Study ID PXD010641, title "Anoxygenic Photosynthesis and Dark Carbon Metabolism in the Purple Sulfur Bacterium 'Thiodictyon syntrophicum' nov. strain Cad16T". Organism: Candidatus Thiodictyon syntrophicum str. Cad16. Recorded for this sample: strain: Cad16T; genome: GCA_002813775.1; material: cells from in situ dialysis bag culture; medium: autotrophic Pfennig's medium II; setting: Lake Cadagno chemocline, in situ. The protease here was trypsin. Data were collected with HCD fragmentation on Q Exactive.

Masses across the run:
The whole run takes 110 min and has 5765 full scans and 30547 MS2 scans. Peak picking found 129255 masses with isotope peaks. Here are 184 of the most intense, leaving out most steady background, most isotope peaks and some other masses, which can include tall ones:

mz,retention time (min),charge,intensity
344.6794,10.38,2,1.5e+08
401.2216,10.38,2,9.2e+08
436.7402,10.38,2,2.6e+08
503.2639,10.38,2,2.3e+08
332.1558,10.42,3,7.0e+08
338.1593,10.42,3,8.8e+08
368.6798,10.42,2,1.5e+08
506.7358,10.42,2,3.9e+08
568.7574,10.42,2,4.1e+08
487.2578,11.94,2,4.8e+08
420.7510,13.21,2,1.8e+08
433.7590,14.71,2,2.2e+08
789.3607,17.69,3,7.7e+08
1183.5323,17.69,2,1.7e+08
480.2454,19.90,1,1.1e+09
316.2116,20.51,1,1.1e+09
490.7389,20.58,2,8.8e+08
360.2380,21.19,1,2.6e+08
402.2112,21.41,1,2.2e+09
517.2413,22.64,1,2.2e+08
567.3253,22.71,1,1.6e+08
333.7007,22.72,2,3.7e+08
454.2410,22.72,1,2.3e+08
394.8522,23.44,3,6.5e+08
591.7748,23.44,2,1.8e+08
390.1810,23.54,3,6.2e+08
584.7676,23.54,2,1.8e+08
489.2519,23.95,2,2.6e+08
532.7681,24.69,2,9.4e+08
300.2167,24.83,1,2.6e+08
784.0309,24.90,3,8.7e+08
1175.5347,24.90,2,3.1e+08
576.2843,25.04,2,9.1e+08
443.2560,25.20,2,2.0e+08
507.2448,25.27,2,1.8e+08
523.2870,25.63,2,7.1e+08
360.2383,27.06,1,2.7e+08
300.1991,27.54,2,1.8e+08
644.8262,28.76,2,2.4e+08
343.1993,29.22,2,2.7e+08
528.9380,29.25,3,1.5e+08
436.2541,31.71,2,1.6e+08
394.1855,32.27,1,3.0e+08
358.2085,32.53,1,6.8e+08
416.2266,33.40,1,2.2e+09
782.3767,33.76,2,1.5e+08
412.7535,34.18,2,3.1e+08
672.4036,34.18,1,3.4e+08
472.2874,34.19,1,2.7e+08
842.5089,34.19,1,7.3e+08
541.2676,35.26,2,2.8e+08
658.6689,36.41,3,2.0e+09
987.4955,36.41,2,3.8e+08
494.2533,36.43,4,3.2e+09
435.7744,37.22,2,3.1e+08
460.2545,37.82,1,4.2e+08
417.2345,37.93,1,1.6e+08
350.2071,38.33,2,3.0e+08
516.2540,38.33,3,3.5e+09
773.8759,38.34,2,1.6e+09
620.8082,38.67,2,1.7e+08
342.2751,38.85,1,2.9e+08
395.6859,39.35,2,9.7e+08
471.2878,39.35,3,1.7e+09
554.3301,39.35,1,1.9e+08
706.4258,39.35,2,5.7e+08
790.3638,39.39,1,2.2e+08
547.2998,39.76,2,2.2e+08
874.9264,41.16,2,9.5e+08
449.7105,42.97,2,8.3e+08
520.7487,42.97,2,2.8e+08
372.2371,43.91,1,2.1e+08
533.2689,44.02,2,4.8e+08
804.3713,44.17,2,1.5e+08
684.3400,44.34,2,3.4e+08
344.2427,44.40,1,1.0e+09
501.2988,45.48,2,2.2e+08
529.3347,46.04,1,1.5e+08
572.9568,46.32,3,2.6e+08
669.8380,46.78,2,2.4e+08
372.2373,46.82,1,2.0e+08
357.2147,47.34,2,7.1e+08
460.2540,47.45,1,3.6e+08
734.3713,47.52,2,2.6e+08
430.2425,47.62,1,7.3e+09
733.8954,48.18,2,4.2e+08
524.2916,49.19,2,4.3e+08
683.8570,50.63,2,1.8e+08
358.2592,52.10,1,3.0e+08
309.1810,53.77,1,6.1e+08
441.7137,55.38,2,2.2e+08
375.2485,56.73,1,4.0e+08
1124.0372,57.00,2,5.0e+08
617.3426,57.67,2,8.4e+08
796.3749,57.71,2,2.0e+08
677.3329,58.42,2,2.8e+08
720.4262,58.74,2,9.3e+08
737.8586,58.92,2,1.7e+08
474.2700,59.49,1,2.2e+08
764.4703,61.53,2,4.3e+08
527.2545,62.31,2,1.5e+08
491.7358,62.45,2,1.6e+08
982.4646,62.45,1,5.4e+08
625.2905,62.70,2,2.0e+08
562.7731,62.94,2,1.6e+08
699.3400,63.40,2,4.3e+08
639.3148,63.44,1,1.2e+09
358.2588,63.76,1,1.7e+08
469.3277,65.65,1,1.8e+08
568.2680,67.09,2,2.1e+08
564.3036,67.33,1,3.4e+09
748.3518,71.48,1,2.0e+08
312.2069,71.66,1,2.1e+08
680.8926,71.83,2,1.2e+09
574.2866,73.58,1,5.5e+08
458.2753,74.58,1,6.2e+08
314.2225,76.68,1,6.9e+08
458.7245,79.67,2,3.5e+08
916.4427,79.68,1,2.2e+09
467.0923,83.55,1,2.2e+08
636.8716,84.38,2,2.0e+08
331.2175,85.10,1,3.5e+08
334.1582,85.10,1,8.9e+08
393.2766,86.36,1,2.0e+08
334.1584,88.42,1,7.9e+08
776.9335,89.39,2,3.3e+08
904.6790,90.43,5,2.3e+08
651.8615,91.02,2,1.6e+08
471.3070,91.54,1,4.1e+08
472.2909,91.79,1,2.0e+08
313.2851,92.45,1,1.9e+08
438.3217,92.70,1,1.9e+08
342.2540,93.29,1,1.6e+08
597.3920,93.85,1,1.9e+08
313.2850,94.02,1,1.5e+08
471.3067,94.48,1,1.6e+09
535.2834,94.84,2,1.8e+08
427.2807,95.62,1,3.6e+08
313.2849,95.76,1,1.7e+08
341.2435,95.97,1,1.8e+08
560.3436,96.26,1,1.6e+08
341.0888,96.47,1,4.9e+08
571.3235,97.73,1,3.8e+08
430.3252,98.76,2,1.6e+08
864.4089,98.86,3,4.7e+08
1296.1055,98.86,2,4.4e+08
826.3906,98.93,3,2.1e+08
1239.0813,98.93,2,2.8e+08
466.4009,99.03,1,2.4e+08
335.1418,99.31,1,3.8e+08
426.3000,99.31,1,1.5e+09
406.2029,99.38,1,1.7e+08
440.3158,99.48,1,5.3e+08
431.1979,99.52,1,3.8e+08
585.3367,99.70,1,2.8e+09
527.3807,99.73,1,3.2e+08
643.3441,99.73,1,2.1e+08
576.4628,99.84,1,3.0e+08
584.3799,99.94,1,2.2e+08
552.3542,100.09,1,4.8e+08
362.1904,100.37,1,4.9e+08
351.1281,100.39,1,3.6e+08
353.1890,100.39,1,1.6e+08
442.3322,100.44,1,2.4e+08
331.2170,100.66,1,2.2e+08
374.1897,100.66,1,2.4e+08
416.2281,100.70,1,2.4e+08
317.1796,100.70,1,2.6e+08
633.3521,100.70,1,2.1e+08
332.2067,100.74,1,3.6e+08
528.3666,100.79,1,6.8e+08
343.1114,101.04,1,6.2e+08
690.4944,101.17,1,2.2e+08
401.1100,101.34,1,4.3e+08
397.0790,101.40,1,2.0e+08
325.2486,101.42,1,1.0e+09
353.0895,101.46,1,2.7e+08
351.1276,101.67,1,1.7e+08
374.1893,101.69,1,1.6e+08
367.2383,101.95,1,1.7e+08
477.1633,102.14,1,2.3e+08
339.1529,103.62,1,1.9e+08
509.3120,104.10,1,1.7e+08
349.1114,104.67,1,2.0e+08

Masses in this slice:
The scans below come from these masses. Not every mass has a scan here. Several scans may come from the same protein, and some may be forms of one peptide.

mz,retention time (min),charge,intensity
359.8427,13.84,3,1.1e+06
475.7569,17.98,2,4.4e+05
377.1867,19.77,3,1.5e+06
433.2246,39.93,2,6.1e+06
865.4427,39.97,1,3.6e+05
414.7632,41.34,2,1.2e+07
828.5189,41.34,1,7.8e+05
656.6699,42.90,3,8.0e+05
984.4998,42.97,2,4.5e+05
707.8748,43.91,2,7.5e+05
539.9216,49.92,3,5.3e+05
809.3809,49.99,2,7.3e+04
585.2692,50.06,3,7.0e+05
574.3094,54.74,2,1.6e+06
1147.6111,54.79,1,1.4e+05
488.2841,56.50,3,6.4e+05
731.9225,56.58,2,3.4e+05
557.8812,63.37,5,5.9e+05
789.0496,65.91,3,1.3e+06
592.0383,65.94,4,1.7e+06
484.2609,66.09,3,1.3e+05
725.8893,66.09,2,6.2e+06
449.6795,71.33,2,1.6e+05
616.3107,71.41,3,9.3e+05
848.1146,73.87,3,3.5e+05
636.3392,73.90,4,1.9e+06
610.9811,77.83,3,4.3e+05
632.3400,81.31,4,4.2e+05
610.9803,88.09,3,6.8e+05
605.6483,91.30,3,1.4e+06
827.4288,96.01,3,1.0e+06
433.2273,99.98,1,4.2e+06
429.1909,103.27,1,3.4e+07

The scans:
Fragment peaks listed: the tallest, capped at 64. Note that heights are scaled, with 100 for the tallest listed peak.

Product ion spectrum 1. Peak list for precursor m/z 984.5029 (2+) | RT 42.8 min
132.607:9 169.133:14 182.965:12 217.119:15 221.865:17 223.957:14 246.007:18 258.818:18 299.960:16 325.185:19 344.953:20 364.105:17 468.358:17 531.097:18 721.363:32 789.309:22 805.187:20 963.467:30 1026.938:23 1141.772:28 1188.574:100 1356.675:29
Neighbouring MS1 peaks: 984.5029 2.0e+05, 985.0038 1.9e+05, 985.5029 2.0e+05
Putative peptide: AALEHQAGGGAGPAPAPVAGATP 60%
From: CTP synthase (pyrG, A0A2K8UBS0, Candidatus Thiodictyon), if the peptide is right
Fragment ions: y2 at 217.119, int PVAG at 325.185, b7 at 721.363, b11 at 963.467, b14 at 1188.574, b16 at 1356.675

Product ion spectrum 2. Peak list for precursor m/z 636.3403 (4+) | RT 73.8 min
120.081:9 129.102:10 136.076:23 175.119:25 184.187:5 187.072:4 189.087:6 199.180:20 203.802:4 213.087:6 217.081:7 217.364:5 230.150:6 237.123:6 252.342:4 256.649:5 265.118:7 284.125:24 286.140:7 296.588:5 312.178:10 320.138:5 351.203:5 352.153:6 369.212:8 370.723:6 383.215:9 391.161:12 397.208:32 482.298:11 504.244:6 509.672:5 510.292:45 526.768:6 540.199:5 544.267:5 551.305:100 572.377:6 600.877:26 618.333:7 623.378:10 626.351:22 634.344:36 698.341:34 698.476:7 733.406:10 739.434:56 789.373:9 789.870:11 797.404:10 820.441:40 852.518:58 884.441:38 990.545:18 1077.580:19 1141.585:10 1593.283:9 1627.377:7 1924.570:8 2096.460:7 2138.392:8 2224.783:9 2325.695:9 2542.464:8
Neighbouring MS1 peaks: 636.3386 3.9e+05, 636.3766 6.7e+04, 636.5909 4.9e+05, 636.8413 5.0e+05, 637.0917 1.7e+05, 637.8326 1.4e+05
Putative peptide: TKPDALLILGDTYSGLSVM(+15.99)PAAHR 99%
From: UDP-N-acetylglucosamine 2-epimerase (Non-hydrolyzing) (THSYN_28790, A0A2K8UG42, Candidatus Thiodictyon)
Fragment ions: immonium Y at 136.076, y1 at 175.119, int DA at 187.072, int DT-CO at 189.087, int PD at 213.087, int DT at 217.081, b2 at 230.150, int TY-CO at 237.123, int TY at 265.118, int PDA at 284.125, int LGD at 286.140, y2 at 312.178, int TYS at 352.153, y3 at 383.215, int PDAL at 397.208, int PDALL at 510.292, y5 at 551.305, int PDALLI at 623.378, b6 at 626.351, y6-CH4SO at 634.344, y6 at 698.341, y7-CH4SO at 733.406, b7 at 739.434, y15^2 at 789.373, y15^2+i at 789.870, y7 at 797.404, y8-CH4SO at 820.441, b8 at 852.518, y8 at 884.441, y10-CH4SO at 990.545, y11-CH4SO at 1077.580, y11 at 1141.585

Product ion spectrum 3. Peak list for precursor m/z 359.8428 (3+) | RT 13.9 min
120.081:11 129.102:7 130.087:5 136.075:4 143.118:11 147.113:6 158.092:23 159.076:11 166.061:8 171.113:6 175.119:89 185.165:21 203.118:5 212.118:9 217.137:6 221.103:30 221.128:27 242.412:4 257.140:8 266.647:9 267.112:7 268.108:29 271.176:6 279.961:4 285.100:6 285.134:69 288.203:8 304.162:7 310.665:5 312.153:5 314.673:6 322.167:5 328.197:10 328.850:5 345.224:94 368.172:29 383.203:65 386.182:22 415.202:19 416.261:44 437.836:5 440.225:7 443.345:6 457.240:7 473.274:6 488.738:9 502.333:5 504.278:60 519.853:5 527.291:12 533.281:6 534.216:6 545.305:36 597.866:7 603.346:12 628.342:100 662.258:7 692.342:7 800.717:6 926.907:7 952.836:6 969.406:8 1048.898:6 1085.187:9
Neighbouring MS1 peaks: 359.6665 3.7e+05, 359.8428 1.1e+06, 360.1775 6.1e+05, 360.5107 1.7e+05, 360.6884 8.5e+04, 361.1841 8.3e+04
Putative peptide: TFHM(+15.99)EAGLR 99%
From: UDP-N-acetylglucosamine 2-epimerase (Non-hydrolyzing) (THSYN_28790, A0A2K8UG42, Candidatus Thiodictyon)
Fragment ions: immonium F at 120.081, int GL-CO at 143.118, y1-NH3 at 158.092, int GL at 171.113, y1 at 175.119, a2 at 221.128, int FH-CO at 257.140, b4^2 at 267.112, y2-NH3 at 271.176, int HM(+15.99) at 285.100, int FH at 285.134, y2 at 288.203, y3-NH3 at 328.197, y3 at 345.224, b3-H2O at 368.172, y7-CH4SO^2 at 383.203, b3 at 386.182, y7^2 at 415.202, y4 at 416.261, y8^2 at 488.738, y5-H2O at 527.291, y5 at 545.305, y6-CH4SO at 628.342, b5 at 662.258, y6 at 692.342

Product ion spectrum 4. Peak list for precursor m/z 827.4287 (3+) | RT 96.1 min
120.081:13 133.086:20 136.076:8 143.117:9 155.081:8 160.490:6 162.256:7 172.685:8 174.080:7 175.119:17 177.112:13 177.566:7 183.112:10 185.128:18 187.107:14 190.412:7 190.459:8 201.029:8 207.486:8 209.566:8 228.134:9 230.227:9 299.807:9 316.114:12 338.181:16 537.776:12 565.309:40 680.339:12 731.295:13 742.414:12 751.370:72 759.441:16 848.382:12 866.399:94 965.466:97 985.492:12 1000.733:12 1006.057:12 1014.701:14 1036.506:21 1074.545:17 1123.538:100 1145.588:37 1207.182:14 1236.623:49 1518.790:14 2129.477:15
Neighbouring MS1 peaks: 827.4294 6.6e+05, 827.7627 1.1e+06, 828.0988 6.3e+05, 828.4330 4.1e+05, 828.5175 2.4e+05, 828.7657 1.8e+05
Putative peptide: IALFTNVAEDAVISAVDADNIYR 99%
From: CTP synthase (pyrG, A0A2K8UBS0, Candidatus Thiodictyon)
Fragment ions: immonium F at 120.081, immonium Y at 136.076, y1 at 175.119, b2 at 185.128, int NI at 228.134, int AED at 316.114, y2 at 338.181, y4 at 565.309, y5 at 680.339, b7-NH3 at 742.414, y6 at 751.370, b7 at 759.441, y7-H2O at 848.382, y7 at 866.399, y8 at 965.466, y9 at 1036.506, b10 at 1074.545, y10 at 1123.538, b11 at 1145.588, y11 at 1236.623

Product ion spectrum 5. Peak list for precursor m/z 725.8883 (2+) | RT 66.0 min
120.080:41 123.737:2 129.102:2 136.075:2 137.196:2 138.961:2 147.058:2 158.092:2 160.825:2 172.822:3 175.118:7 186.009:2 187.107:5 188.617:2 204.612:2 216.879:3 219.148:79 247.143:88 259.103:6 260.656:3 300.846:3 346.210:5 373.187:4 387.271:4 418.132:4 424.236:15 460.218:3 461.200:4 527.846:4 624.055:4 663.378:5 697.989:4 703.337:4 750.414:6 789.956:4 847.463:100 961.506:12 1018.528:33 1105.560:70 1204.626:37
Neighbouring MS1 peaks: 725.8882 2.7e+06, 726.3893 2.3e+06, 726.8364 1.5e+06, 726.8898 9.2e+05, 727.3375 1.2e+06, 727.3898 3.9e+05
Putative peptide: VFVSGNPSFEVIR 99%
From: UDP-N-acetylglucosamine 2-epimerase (Non-hydrolyzing) (THSYN_28790, A0A2K8UG42, Candidatus Thiodictyon)
Fragment ions: immonium F at 120.080, y1-NH3 at 158.092, y1 at 175.118, int VS at 187.107, a2 at 219.148, b2 at 247.143, int SGN at 259.103, b3 at 346.210, y3 at 387.271, y7^2 at 424.236, int PSFE at 461.200, y5 at 663.378, y6 at 750.414, y7 at 847.463, y8 at 961.506, y9 at 1018.528, y10 at 1105.560, y11 at 1204.626

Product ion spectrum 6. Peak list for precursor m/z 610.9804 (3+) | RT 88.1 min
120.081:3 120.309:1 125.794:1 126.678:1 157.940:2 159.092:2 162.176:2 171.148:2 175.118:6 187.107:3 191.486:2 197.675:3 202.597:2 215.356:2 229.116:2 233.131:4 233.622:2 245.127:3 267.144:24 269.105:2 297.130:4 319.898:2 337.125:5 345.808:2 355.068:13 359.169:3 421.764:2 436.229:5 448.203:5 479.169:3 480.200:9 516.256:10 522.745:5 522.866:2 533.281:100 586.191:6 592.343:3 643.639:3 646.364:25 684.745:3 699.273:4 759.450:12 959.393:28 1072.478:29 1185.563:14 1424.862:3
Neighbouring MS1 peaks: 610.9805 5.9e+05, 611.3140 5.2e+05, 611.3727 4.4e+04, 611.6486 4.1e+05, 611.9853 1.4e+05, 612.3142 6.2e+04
Putative peptide: MLIDHM(+15.99)SDILLPFNR 85%
From: UDP-N-acetylglucosamine 2-epimerase (Non-hydrolyzing) (THSYN_28790, A0A2K8UG42, Candidatus Thiodictyon)
Fragment ions: immonium F at 120.081, y1 at 175.118, int ID at 229.116, int PF at 245.127, y4^2 at 267.144, int PFN at 359.169, y3 at 436.229, b8^2 at 480.200, y4-NH3 at 516.256, y4 at 533.281, y5 at 646.364, y6 at 759.450, b8 at 959.393, b9 at 1072.478, b10 at 1185.563

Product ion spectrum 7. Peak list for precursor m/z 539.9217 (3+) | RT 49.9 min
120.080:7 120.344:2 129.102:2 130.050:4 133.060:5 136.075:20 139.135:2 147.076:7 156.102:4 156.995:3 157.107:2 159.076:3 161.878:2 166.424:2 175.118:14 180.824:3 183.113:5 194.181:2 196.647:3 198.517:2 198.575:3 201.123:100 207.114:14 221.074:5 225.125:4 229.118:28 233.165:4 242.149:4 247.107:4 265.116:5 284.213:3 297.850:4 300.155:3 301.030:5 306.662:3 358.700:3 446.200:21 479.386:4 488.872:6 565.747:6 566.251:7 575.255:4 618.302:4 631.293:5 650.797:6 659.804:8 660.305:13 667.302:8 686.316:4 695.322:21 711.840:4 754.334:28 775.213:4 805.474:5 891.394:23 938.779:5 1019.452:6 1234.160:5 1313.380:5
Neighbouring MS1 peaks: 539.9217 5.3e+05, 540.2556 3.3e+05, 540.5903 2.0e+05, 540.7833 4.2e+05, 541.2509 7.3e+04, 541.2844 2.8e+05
Putative peptide: DLAGLEGAHSTEFDR 99%
From: CTP synthase (pyrG, A0A2K8UBS0, Candidatus Thiodictyon)
Fragment ions: immonium F at 120.080, y1-H2O at 157.107, y1 at 175.118, a2 at 201.123, b2 at 229.118, int LAG at 242.149, b3 at 300.155, y7^2 at 446.200, y10-H2O^2 at 565.747, y4 at 566.251, y11^2 at 631.293, y12-H2O^2 at 650.797, y12^2 at 659.804, y5 at 667.302, y13-H2O^2 at 686.316, y13^2 at 695.322, y6 at 754.334, y7 at 891.394, y9 at 1019.452

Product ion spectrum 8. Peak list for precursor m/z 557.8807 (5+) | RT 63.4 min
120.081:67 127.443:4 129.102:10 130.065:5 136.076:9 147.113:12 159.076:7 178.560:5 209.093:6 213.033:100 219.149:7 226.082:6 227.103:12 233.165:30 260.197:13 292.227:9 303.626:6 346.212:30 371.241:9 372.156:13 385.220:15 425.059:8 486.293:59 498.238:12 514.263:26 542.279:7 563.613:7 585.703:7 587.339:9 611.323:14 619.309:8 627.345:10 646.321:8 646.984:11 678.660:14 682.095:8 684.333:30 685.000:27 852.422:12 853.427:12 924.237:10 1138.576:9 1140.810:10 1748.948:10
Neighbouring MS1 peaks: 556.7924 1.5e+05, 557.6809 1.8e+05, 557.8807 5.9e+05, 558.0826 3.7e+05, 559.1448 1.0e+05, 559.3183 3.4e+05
Putative peptide: RLDELNFEHIM(+15.99)VHTGQNFTPELK isolated at M+1 60%; else RLDELNFEHIM(+15.99)VHTGQN(+0.98)FTPELK 10%; else RLDELN(+0.98)FEHIM(+15.99)VHTGQNFTPELK 10%
Deamidation and a 13C precursor both add about 1 Da.
From: UDP-N-acetylglucosamine 2-epimerase (Non-hydrolyzing) (THSYN_28790, A0A2K8UG42, Candidatus Thiodictyon)
Fragment ions under the best match: immonium F at 120.081, y1-H2O at 129.102, y1 at 147.113, y2 at 260.197, b3 at 385.220, y4 at 486.293, b4 at 514.263, y5 at 587.339, b5 at 627.345, b16^3 at 646.321, b17^3 at 684.333

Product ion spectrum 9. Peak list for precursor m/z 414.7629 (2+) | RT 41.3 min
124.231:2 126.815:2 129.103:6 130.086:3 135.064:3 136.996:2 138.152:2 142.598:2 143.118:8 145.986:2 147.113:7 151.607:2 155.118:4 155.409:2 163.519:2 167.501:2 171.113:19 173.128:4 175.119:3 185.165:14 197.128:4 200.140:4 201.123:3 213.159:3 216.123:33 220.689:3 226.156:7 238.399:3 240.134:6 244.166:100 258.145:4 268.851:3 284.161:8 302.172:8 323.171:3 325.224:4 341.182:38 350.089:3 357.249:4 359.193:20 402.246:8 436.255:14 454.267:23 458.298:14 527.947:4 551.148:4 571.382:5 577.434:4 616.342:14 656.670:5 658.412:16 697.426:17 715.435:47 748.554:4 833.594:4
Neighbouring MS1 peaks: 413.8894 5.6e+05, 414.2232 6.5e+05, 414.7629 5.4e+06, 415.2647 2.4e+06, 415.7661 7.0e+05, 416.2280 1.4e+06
Putative peptide: IGSITIPK 99%
From: UDP-N-acetylglucosamine 2-epimerase (Non-hydrolyzing) (THSYN_28790, A0A2K8UG42, Candidatus Thiodictyon)
Fragment ions: y1-H2O at 129.103, y1-NH3 at 130.086, a2 at 143.118, y1 at 147.113, b2 at 171.113, int SI-CO at 173.128, int SI at 201.123, y2-H2O at 226.156, b3-H2O at 240.134, y2 at 244.166, b3 at 258.145, int SIT-H2O at 284.161, int SIT at 302.172, y3 at 357.249, int GSIT at 359.193, b5-H2O at 454.267, y4 at 458.298, y5 at 571.382, y6 at 658.412, y7-H2O at 697.426, y7 at 715.435

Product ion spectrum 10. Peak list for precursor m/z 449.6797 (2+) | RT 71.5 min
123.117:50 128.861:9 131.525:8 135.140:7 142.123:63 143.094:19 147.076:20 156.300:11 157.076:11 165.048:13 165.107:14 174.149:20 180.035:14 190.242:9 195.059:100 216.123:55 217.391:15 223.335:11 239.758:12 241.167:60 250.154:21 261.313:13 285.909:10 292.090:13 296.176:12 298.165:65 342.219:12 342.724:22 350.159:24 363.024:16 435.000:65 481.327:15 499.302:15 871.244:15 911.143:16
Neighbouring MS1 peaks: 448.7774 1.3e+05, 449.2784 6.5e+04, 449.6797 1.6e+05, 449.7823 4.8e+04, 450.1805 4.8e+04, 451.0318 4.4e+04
Putative peptide: none found

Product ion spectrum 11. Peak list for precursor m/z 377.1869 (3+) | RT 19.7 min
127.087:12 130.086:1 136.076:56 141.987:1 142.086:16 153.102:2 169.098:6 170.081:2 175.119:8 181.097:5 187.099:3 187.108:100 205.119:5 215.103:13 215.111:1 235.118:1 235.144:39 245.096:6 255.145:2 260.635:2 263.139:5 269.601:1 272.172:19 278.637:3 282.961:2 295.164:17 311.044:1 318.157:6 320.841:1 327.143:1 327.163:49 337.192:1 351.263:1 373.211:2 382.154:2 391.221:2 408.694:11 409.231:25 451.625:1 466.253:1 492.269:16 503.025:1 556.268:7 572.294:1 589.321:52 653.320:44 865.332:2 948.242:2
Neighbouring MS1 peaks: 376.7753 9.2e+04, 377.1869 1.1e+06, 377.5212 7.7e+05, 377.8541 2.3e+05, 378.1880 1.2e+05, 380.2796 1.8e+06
Putative peptide: DVVYPM(+15.99)HPR 99%
From: UDP-N-acetylglucosamine 2-epimerase (Non-hydrolyzing) (THSYN_28790, A0A2K8UG42, Candidatus Thiodictyon)
Fragment ions: immonium Y at 136.076, y1 at 175.119, a2 at 187.108, y3^2 at 205.119, b2 at 215.103, int HP at 235.118, int VY-CO at 235.144, int PM(+15.99) at 245.096, y2-NH3 at 255.145, int VY at 263.139, y2 at 272.172, y4^2 at 278.637, y5-CH4SO^2 at 295.164, y5^2 at 327.163, int PM(+15.99)H at 382.154, y3-H2O at 391.221, y6^2 at 408.694, y3 at 409.231, y4-CH4SO at 492.269, y4 at 556.268, y5-CH4SO at 589.321, y5 at 653.320

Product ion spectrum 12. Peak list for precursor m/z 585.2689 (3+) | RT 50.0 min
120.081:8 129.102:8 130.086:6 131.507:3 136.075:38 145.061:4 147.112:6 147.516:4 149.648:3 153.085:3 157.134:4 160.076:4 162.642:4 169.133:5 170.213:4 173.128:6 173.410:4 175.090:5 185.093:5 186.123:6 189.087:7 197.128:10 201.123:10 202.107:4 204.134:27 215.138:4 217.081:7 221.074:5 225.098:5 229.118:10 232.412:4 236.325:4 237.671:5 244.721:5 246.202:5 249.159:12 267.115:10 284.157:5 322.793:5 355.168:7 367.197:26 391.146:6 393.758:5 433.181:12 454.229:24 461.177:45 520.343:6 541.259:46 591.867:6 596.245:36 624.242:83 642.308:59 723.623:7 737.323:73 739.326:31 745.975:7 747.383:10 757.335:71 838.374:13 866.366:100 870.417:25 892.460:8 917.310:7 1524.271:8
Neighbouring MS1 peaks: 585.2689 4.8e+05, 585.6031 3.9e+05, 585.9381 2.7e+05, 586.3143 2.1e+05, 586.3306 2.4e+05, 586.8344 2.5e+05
Putative peptide: EPDHYLEIDTSSYGK 99%
From: UDP-N-acetylglucosamine 2-epimerase (Non-hydrolyzing) (THSYN_28790, A0A2K8UG42, Candidatus Thiodictyon)
Fragment ions: y1-H2O at 129.102, y1-NH3 at 130.086, immonium Y at 136.075, y1 at 147.112, y2-H2O at 186.123, int TS at 189.087, int ID-CO at 201.123, y2 at 204.134, int DT at 217.081, int ID at 229.118, y3 at 367.197, int DTSS at 391.146, y4 at 454.229, b4-H2O at 461.177, y5 at 541.259, b5-H2O at 624.242, y6 at 642.308, b6-H2O at 737.323, y7-H2O at 739.326, y7 at 757.335, b7-H2O at 866.366, y8 at 870.417

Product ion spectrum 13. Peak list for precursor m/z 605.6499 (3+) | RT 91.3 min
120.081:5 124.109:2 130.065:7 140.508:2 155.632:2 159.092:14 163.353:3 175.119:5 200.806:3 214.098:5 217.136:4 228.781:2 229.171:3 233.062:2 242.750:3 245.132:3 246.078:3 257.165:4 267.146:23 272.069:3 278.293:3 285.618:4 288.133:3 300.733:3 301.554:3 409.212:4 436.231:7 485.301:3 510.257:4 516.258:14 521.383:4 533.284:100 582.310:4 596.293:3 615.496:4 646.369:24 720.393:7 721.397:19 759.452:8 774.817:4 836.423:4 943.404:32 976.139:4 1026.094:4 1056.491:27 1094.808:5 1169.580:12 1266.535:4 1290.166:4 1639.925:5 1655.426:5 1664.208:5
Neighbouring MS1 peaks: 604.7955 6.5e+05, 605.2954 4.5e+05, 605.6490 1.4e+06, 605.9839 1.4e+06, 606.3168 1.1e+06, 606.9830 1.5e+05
Relative to scan 6, this peptide measures about 15.99 Da lighter. Recurring here: that scan's y1, y3, y4, y4^2, y5 and y6. Shifted by that mass: scan 6's b8 to 943.404, b9 to 1056.491, b10 to 1169.580.
Putative peptide: MLIDHMSDILLPFNR 99%
From: UDP-N-acetylglucosamine 2-epimerase (Non-hydrolyzing) (THSYN_28790, A0A2K8UG42, Candidatus Thiodictyon)
Fragment ions: immonium F at 120.081, y1 at 175.119, a2 at 217.136, b2 at 245.132, y4^2 at 267.146, y3 at 436.231, y4-NH3 at 516.258, y4 at 533.284, y5 at 646.369, y6 at 759.452, b8 at 943.404, b9 at 1056.491, b10 at 1169.580

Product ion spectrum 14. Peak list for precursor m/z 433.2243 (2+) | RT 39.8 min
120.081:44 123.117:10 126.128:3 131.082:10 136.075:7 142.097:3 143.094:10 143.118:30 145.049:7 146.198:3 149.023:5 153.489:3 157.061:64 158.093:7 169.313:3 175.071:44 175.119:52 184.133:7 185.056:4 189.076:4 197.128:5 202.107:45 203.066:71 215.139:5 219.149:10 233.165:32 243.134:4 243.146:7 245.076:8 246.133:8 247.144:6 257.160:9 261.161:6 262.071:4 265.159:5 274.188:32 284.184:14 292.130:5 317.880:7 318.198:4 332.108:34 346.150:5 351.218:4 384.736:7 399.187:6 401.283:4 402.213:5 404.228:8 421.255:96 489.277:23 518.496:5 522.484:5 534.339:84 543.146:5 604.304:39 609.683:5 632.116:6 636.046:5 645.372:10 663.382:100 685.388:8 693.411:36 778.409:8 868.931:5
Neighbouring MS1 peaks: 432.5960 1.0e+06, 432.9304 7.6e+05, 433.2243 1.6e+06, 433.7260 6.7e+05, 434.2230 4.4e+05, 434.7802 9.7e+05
Putative peptide: SDELFVR 99%
From: UDP-N-acetylglucosamine 2-epimerase (Non-hydrolyzing) (THSYN_28790, A0A2K8UG42, Candidatus Thiodictyon)
Fragment ions: immonium F at 120.081, y1-NH3 at 158.093, a2 at 175.071, y1 at 175.119, b2-H2O at 185.056, b2 at 203.066, int EL-CO at 215.139, int FV-CO at 219.149, int LF-CO at 233.165, int EL at 243.134, int DE at 245.076, int FV at 247.144, y2-NH3 at 257.160, int LF at 261.161, y2 at 274.188, b3 at 332.108, y3-NH3 at 404.228, y3 at 421.255, y4 at 534.339, y5-H2O at 645.372, y5 at 663.382, y6 at 778.409

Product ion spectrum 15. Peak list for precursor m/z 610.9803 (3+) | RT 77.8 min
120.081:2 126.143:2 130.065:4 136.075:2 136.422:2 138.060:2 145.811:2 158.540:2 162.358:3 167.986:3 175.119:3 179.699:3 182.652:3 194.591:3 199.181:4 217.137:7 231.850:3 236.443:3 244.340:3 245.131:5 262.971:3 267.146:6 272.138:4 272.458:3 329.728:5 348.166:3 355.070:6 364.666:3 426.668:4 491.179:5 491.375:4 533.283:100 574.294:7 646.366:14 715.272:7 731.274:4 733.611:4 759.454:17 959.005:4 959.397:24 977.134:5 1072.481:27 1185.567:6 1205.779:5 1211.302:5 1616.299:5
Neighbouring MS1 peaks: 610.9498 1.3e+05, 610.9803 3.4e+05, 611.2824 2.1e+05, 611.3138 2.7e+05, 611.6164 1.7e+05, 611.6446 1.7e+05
The same precursor as scan 6, but 10 min earlier. Recurring here: scan 6's b8, b9, b10, y1, y4, y4^2, y5 and y6.
Putative peptide: MLIDHM(+15.99)SDILLPFNR 90%
From: UDP-N-acetylglucosamine 2-epimerase (Non-hydrolyzing) (THSYN_28790, A0A2K8UG42, Candidatus Thiodictyon)
Fragment ions: immonium F at 120.081, y1 at 175.119, a2 at 217.137, b2 at 245.131, y4^2 at 267.146, y2-NH3 at 272.138, y4 at 533.283, y5 at 646.366, y6 at 759.454, b8 at 959.397, b9 at 1072.481, b10 at 1185.567

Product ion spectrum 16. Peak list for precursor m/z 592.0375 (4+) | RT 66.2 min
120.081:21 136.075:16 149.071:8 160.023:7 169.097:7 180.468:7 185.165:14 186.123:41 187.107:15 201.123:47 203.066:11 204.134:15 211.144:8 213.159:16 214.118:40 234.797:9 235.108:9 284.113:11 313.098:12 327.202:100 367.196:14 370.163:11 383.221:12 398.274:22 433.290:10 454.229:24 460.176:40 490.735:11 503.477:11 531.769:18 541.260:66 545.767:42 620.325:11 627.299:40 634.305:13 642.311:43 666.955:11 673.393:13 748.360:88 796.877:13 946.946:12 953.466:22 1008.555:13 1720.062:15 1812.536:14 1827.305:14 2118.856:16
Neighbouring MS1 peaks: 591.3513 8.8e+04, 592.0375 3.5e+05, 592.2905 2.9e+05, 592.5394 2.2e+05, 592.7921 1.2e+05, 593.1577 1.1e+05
Compared with scan 12, the neutral mass is about 611.34 Da heavier. Recurring here: that scan's y2, y3, y4, y5 and y6.
Putative peptide: DLNLREPDHYLEIDTSSYGK 90%
From: UDP-N-acetylglucosamine 2-epimerase (Non-hydrolyzing) (THSYN_28790, A0A2K8UG42, Candidatus Thiodictyon)
Fragment ions: immonium Y at 136.075, y2-H2O at 186.123, y2-NH3 at 187.107, a2 at 201.123, y2 at 204.134, y3 at 367.196, y7-H2O^2 at 370.163, y4 at 454.229, y5 at 541.260, b9^2 at 545.767, b10^2 at 627.299, y6 at 642.311, b12^2 at 748.360, b8 at 953.466

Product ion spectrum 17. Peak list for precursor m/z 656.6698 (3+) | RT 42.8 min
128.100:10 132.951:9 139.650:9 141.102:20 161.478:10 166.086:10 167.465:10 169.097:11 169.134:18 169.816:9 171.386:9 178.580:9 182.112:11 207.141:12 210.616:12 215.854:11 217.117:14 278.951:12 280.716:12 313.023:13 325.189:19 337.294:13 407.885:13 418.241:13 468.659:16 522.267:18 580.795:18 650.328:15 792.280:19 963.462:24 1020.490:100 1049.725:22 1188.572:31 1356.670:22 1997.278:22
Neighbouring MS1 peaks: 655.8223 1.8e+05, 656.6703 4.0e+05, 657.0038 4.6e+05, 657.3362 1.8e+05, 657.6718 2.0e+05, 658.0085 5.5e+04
Putative peptide: AALEHQAGGGAGPAPAPVAGATP 90%
From: CTP synthase (pyrG, A0A2K8UBS0, Candidatus Thiodictyon)
Fragment ions: y2 at 217.117, int PVAG at 325.189, b5 at 522.267, b6 at 650.328, b11 at 963.462, b12 at 1020.490, b14 at 1188.572, b16 at 1356.670

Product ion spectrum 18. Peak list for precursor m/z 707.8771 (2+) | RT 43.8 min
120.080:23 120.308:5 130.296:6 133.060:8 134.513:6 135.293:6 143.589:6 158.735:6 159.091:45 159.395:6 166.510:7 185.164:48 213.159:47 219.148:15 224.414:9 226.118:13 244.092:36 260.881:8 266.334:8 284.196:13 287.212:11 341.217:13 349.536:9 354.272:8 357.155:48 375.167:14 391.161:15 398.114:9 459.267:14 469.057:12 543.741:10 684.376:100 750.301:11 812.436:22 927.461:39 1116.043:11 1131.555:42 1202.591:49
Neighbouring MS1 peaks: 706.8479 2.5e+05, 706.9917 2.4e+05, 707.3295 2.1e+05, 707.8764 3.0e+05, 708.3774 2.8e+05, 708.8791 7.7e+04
Putative peptide: VLAGFDQPQGQVR 99%
From: CTP synthase (pyrG, A0A2K8UBS0, Candidatus Thiodictyon)
Fragment ions: immonium F at 120.080, a2 at 185.164, b2 at 213.159, int QP at 226.118, int DQ at 244.092, b3 at 284.196, b4 at 341.217, int FDQ at 391.161, y4 at 459.267, y6 at 684.376, y7 at 812.436, y8 at 927.461, y10 at 1131.555, y11 at 1202.591

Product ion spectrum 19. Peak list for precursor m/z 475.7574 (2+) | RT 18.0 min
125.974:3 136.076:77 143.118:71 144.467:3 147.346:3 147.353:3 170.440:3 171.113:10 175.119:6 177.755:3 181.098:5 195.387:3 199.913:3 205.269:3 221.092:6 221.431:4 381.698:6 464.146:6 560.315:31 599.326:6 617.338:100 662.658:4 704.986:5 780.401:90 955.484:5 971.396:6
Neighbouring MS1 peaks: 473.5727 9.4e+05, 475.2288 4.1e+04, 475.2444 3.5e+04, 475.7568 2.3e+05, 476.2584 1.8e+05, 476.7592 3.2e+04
Putative peptide: AVYGSAQVR 99%
From: CTP synthase (pyrG, A0A2K8UBS0, Candidatus Thiodictyon)
Fragment ions: immonium Y at 136.076, a2 at 143.118, b2 at 171.113, y1 at 175.119, int YG at 221.092, y7-H2O^2 at 381.698, y5 at 560.315, y6-H2O at 599.326, y6 at 617.338, y7 at 780.401

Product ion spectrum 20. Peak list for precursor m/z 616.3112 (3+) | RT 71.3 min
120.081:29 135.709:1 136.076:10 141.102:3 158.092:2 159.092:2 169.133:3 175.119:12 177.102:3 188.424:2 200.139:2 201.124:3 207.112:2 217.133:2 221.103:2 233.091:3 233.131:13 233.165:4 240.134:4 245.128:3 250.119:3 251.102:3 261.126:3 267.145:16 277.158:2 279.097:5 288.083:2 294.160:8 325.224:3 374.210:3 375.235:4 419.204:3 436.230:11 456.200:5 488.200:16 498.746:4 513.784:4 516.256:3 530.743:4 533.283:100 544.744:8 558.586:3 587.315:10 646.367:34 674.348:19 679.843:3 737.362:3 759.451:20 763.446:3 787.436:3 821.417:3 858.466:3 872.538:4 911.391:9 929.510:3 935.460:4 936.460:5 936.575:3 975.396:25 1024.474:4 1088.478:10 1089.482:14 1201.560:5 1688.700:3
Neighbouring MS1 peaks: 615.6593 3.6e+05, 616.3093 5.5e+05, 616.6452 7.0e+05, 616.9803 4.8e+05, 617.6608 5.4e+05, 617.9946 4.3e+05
Against scan 6, this peptide measures about 15.99 Da heavier. Shared peaks include scan 6's y1, y3, y4, y4^2, y5 and y6. Shifted by that mass, divided by the ion's charge: scan 6's b8 to 975.396, b8^2 to 488.200, b9 to 1088.478, b10 to 1201.560.
Putative peptide: M(+15.99)LIDHM(+15.99)SDILLPFNR 99%
From: UDP-N-acetylglucosamine 2-epimerase (Non-hydrolyzing) (THSYN_28790, A0A2K8UG42, Candidatus Thiodictyon)
Fragment ions: immonium F at 120.081, y1-NH3 at 158.092, y1 at 175.119, int PF-CO at 217.133, a2 at 233.131, int PF at 245.128, b2 at 261.126, y4^2 at 267.145, b3 at 374.210, y3-NH3 at 419.204, y3 at 436.230, b8^2 at 488.200, y4-NH3 at 516.256, y4 at 533.283, b9^2 at 544.744, y5 at 646.367, y11^2 at 679.843, y12^2 at 737.362, y6 at 759.451, y7 at 872.538, b8-CH4SO at 911.391, b8 at 975.396, b9-CH4SO at 1024.474, b9 at 1088.478, b9+i at 1089.482, b10 at 1201.560
Probable co-eluting peptide: VGAVHSIVFGGFSPDSLR (3+, m/z 615.66): y3 at 375.235, y5 at 587.315, y6 at 674.348, b8 at 763.446, y7 at 821.417, y9 at 935.460

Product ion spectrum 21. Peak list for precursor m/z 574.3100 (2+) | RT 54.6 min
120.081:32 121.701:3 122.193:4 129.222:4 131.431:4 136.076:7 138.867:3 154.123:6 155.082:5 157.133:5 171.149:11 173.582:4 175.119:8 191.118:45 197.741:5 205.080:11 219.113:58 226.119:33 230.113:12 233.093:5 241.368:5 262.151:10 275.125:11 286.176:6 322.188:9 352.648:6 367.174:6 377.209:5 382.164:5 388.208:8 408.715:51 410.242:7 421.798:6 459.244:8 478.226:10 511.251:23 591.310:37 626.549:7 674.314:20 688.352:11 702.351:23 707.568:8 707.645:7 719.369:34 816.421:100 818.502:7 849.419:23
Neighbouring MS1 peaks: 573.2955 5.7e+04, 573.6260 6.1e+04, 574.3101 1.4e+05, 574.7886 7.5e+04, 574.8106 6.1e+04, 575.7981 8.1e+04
Putative peptide: AFLPQISESR 99%
From: UDP-N-acetylglucosamine 2-epimerase (Non-hydrolyzing) (THSYN_28790, A0A2K8UG42, Candidatus Thiodictyon)
Fragment ions: immonium F at 120.081, y1 at 175.119, a2 at 191.118, b2 at 219.113, int PQ at 226.119, y2 at 262.151, y7^2 at 408.715, y4 at 478.226, y5 at 591.310, y6 at 719.369, y7 at 816.421

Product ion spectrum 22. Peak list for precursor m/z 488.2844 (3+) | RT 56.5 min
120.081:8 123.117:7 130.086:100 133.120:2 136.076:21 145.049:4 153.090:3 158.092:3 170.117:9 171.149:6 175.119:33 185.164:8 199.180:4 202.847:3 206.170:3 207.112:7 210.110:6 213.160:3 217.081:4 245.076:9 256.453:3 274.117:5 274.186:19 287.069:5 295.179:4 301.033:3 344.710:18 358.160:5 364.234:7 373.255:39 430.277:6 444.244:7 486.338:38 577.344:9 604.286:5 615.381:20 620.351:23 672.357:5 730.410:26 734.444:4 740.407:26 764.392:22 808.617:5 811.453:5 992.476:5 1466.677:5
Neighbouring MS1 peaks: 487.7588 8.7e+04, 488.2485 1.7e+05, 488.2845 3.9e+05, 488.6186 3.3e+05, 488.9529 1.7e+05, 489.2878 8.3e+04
Putative peptide: LLHAQGLDELVVR 99%
From: CTP synthase (pyrG, A0A2K8UBS0, Candidatus Thiodictyon)
Fragment ions: y1-NH3 at 158.092, y1 at 175.119, a2 at 199.180, y2 at 274.186, int LDE at 358.160, b3 at 364.234, y3 at 373.255, y4 at 486.338, y5 at 615.381, b6 at 620.351, y6 at 730.410

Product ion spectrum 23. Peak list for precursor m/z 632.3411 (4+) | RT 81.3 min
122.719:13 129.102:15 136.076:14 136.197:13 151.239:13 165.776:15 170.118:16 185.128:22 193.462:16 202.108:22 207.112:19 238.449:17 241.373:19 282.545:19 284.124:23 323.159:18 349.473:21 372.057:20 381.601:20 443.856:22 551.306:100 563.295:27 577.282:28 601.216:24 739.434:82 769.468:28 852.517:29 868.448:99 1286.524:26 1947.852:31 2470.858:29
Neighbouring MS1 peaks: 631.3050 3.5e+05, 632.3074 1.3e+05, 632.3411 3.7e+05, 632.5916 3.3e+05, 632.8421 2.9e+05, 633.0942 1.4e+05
Relative to scan 2, this peptide measures about 16.00 Da lighter. Shared peaks include scan 2's b7, b8 and y5. Moved by the same mass: that scan's y8 to 868.448.
Putative peptide: TKPDALLILGDTYSGLSVMPAAHR 60%
From: UDP-N-acetylglucosamine 2-epimerase (Non-hydrolyzing) (THSYN_28790, A0A2K8UG42, Candidatus Thiodictyon), if the peptide is right
Fragment ions: immonium Y at 136.076, int AL at 185.128, int PDA at 284.124, y5 at 551.306, y11^2 at 563.295, b7 at 739.434, b8 at 852.517, y8 at 868.448

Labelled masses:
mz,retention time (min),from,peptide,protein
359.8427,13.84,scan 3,TFHM(+15.99)EAGLR,UDP-N-acetylglucosamine 2-epimerase (Non-hydrolyzing) (A0A2K8UG42)
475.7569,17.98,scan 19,AVYGSAQVR,pyrG
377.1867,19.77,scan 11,DVVYPM(+15.99)HPR,UDP-N-acetylglucosamine 2-epimerase (Non-hydrolyzing) (A0A2K8UG42)
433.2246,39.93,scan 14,SDELFVR,UDP-N-acetylglucosamine 2-epimerase (Non-hydrolyzing) (A0A2K8UG42)
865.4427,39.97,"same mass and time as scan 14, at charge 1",SDELFVR,UDP-N-acetylglucosamine 2-epimerase (Non-hydrolyzing) (A0A2K8UG42)
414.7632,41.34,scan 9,IGSITIPK,UDP-N-acetylglucosamine 2-epimerase (Non-hydrolyzing) (A0A2K8UG42)
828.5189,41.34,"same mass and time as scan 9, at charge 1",IGSITIPK,UDP-N-acetylglucosamine 2-epimerase (Non-hydrolyzing) (A0A2K8UG42)
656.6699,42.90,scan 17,AALEHQAGGGAGPAPAPVAGATP,pyrG
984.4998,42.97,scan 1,AALEHQAGGGAGPAPAPVAGATP (uncertain),"pyrG, if the peptide is right"
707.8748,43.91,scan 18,VLAGFDQPQGQVR,pyrG
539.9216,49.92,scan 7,DLAGLEGAHSTEFDR,pyrG
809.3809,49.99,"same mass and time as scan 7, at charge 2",DLAGLEGAHSTEFDR,pyrG
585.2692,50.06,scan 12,EPDHYLEIDTSSYGK,UDP-N-acetylglucosamine 2-epimerase (Non-hydrolyzing) (A0A2K8UG42)
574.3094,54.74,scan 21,AFLPQISESR,UDP-N-acetylglucosamine 2-epimerase (Non-hydrolyzing) (A0A2K8UG42)
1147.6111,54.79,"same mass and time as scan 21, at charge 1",AFLPQISESR,UDP-N-acetylglucosamine 2-epimerase (Non-hydrolyzing) (A0A2K8UG42)
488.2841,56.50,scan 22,LLHAQGLDELVVR,pyrG
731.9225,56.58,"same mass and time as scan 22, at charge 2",LLHAQGLDELVVR,pyrG
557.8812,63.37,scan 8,RLDELNFEHIM(+15.99)VHTGQNFTPELK isolated at M+1 (uncertain),UDP-N-acetylglucosamine 2-epimerase (Non-hydrolyzing) (A0A2K8UG42)
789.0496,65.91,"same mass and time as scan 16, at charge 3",DLNLREPDHYLEIDTSSYGK,UDP-N-acetylglucosamine 2-epimerase (Non-hydrolyzing) (A0A2K8UG42)
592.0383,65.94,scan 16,DLNLREPDHYLEIDTSSYGK,UDP-N-acetylglucosamine 2-epimerase (Non-hydrolyzing) (A0A2K8UG42)
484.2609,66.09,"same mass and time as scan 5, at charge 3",VFVSGNPSFEVIR,UDP-N-acetylglucosamine 2-epimerase (Non-hydrolyzing) (A0A2K8UG42)
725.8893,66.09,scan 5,VFVSGNPSFEVIR,UDP-N-acetylglucosamine 2-epimerase (Non-hydrolyzing) (A0A2K8UG42)
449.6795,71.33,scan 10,unlabelled,-
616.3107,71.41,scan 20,M(+15.99)LIDHM(+15.99)SDILLPFNR,UDP-N-acetylglucosamine 2-epimerase (Non-hydrolyzing) (A0A2K8UG42)
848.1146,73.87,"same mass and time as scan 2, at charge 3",TKPDALLILGDTYSGLSVM(+15.99)PAAHR,UDP-N-acetylglucosamine 2-epimerase (Non-hydrolyzing) (A0A2K8UG42)
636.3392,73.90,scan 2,TKPDALLILGDTYSGLSVM(+15.99)PAAHR,UDP-N-acetylglucosamine 2-epimerase (Non-hydrolyzing) (A0A2K8UG42)
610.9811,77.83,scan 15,MLIDHM(+15.99)SDILLPFNR,UDP-N-acetylglucosamine 2-epimerase (Non-hydrolyzing) (A0A2K8UG42)
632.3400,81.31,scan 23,TKPDALLILGDTYSGLSVMPAAHR (uncertain),"UDP-N-acetylglucosamine 2-epimerase (Non-hydrolyzing) (A0A2K8UG42), if the peptide is right"
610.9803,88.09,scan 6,MLIDHM(+15.99)SDILLPFNR,UDP-N-acetylglucosamine 2-epimerase (Non-hydrolyzing) (A0A2K8UG42)
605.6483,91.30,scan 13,MLIDHMSDILLPFNR,UDP-N-acetylglucosamine 2-epimerase (Non-hydrolyzing) (A0A2K8UG42)
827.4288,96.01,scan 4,IALFTNVAEDAVISAVDADNIYR,pyrG
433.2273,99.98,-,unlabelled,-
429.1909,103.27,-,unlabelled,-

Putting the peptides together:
- Scans 2, 3, 5, 6, 8, 9, 11, 12, 13, 14, 15, 16, 20 and 21: 11 peptides of UDP-N-acetylglucosamine 2-epimerase (Non-hydrolyzing) (THSYN_28790, A0A2K8UG42, Candidatus Thiodictyon). These scans cover residues 22-44, 50-69, 78-108, 112-120, 133-147, 163-185, 231-239 and 244-251 of its 360 residues. Scan 23 may belong here too.
- Scans 4, 7, 17, 18, 19 and 22: 6 peptides of CTP synthase (pyrG, A0A2K8UBS0, Candidatus Thiodictyon). These scans cover residues 227-249, 253-265, 282-294, 395-409, 459-467 and 538-560 of its 560 residues. Scan 1 may belong here too.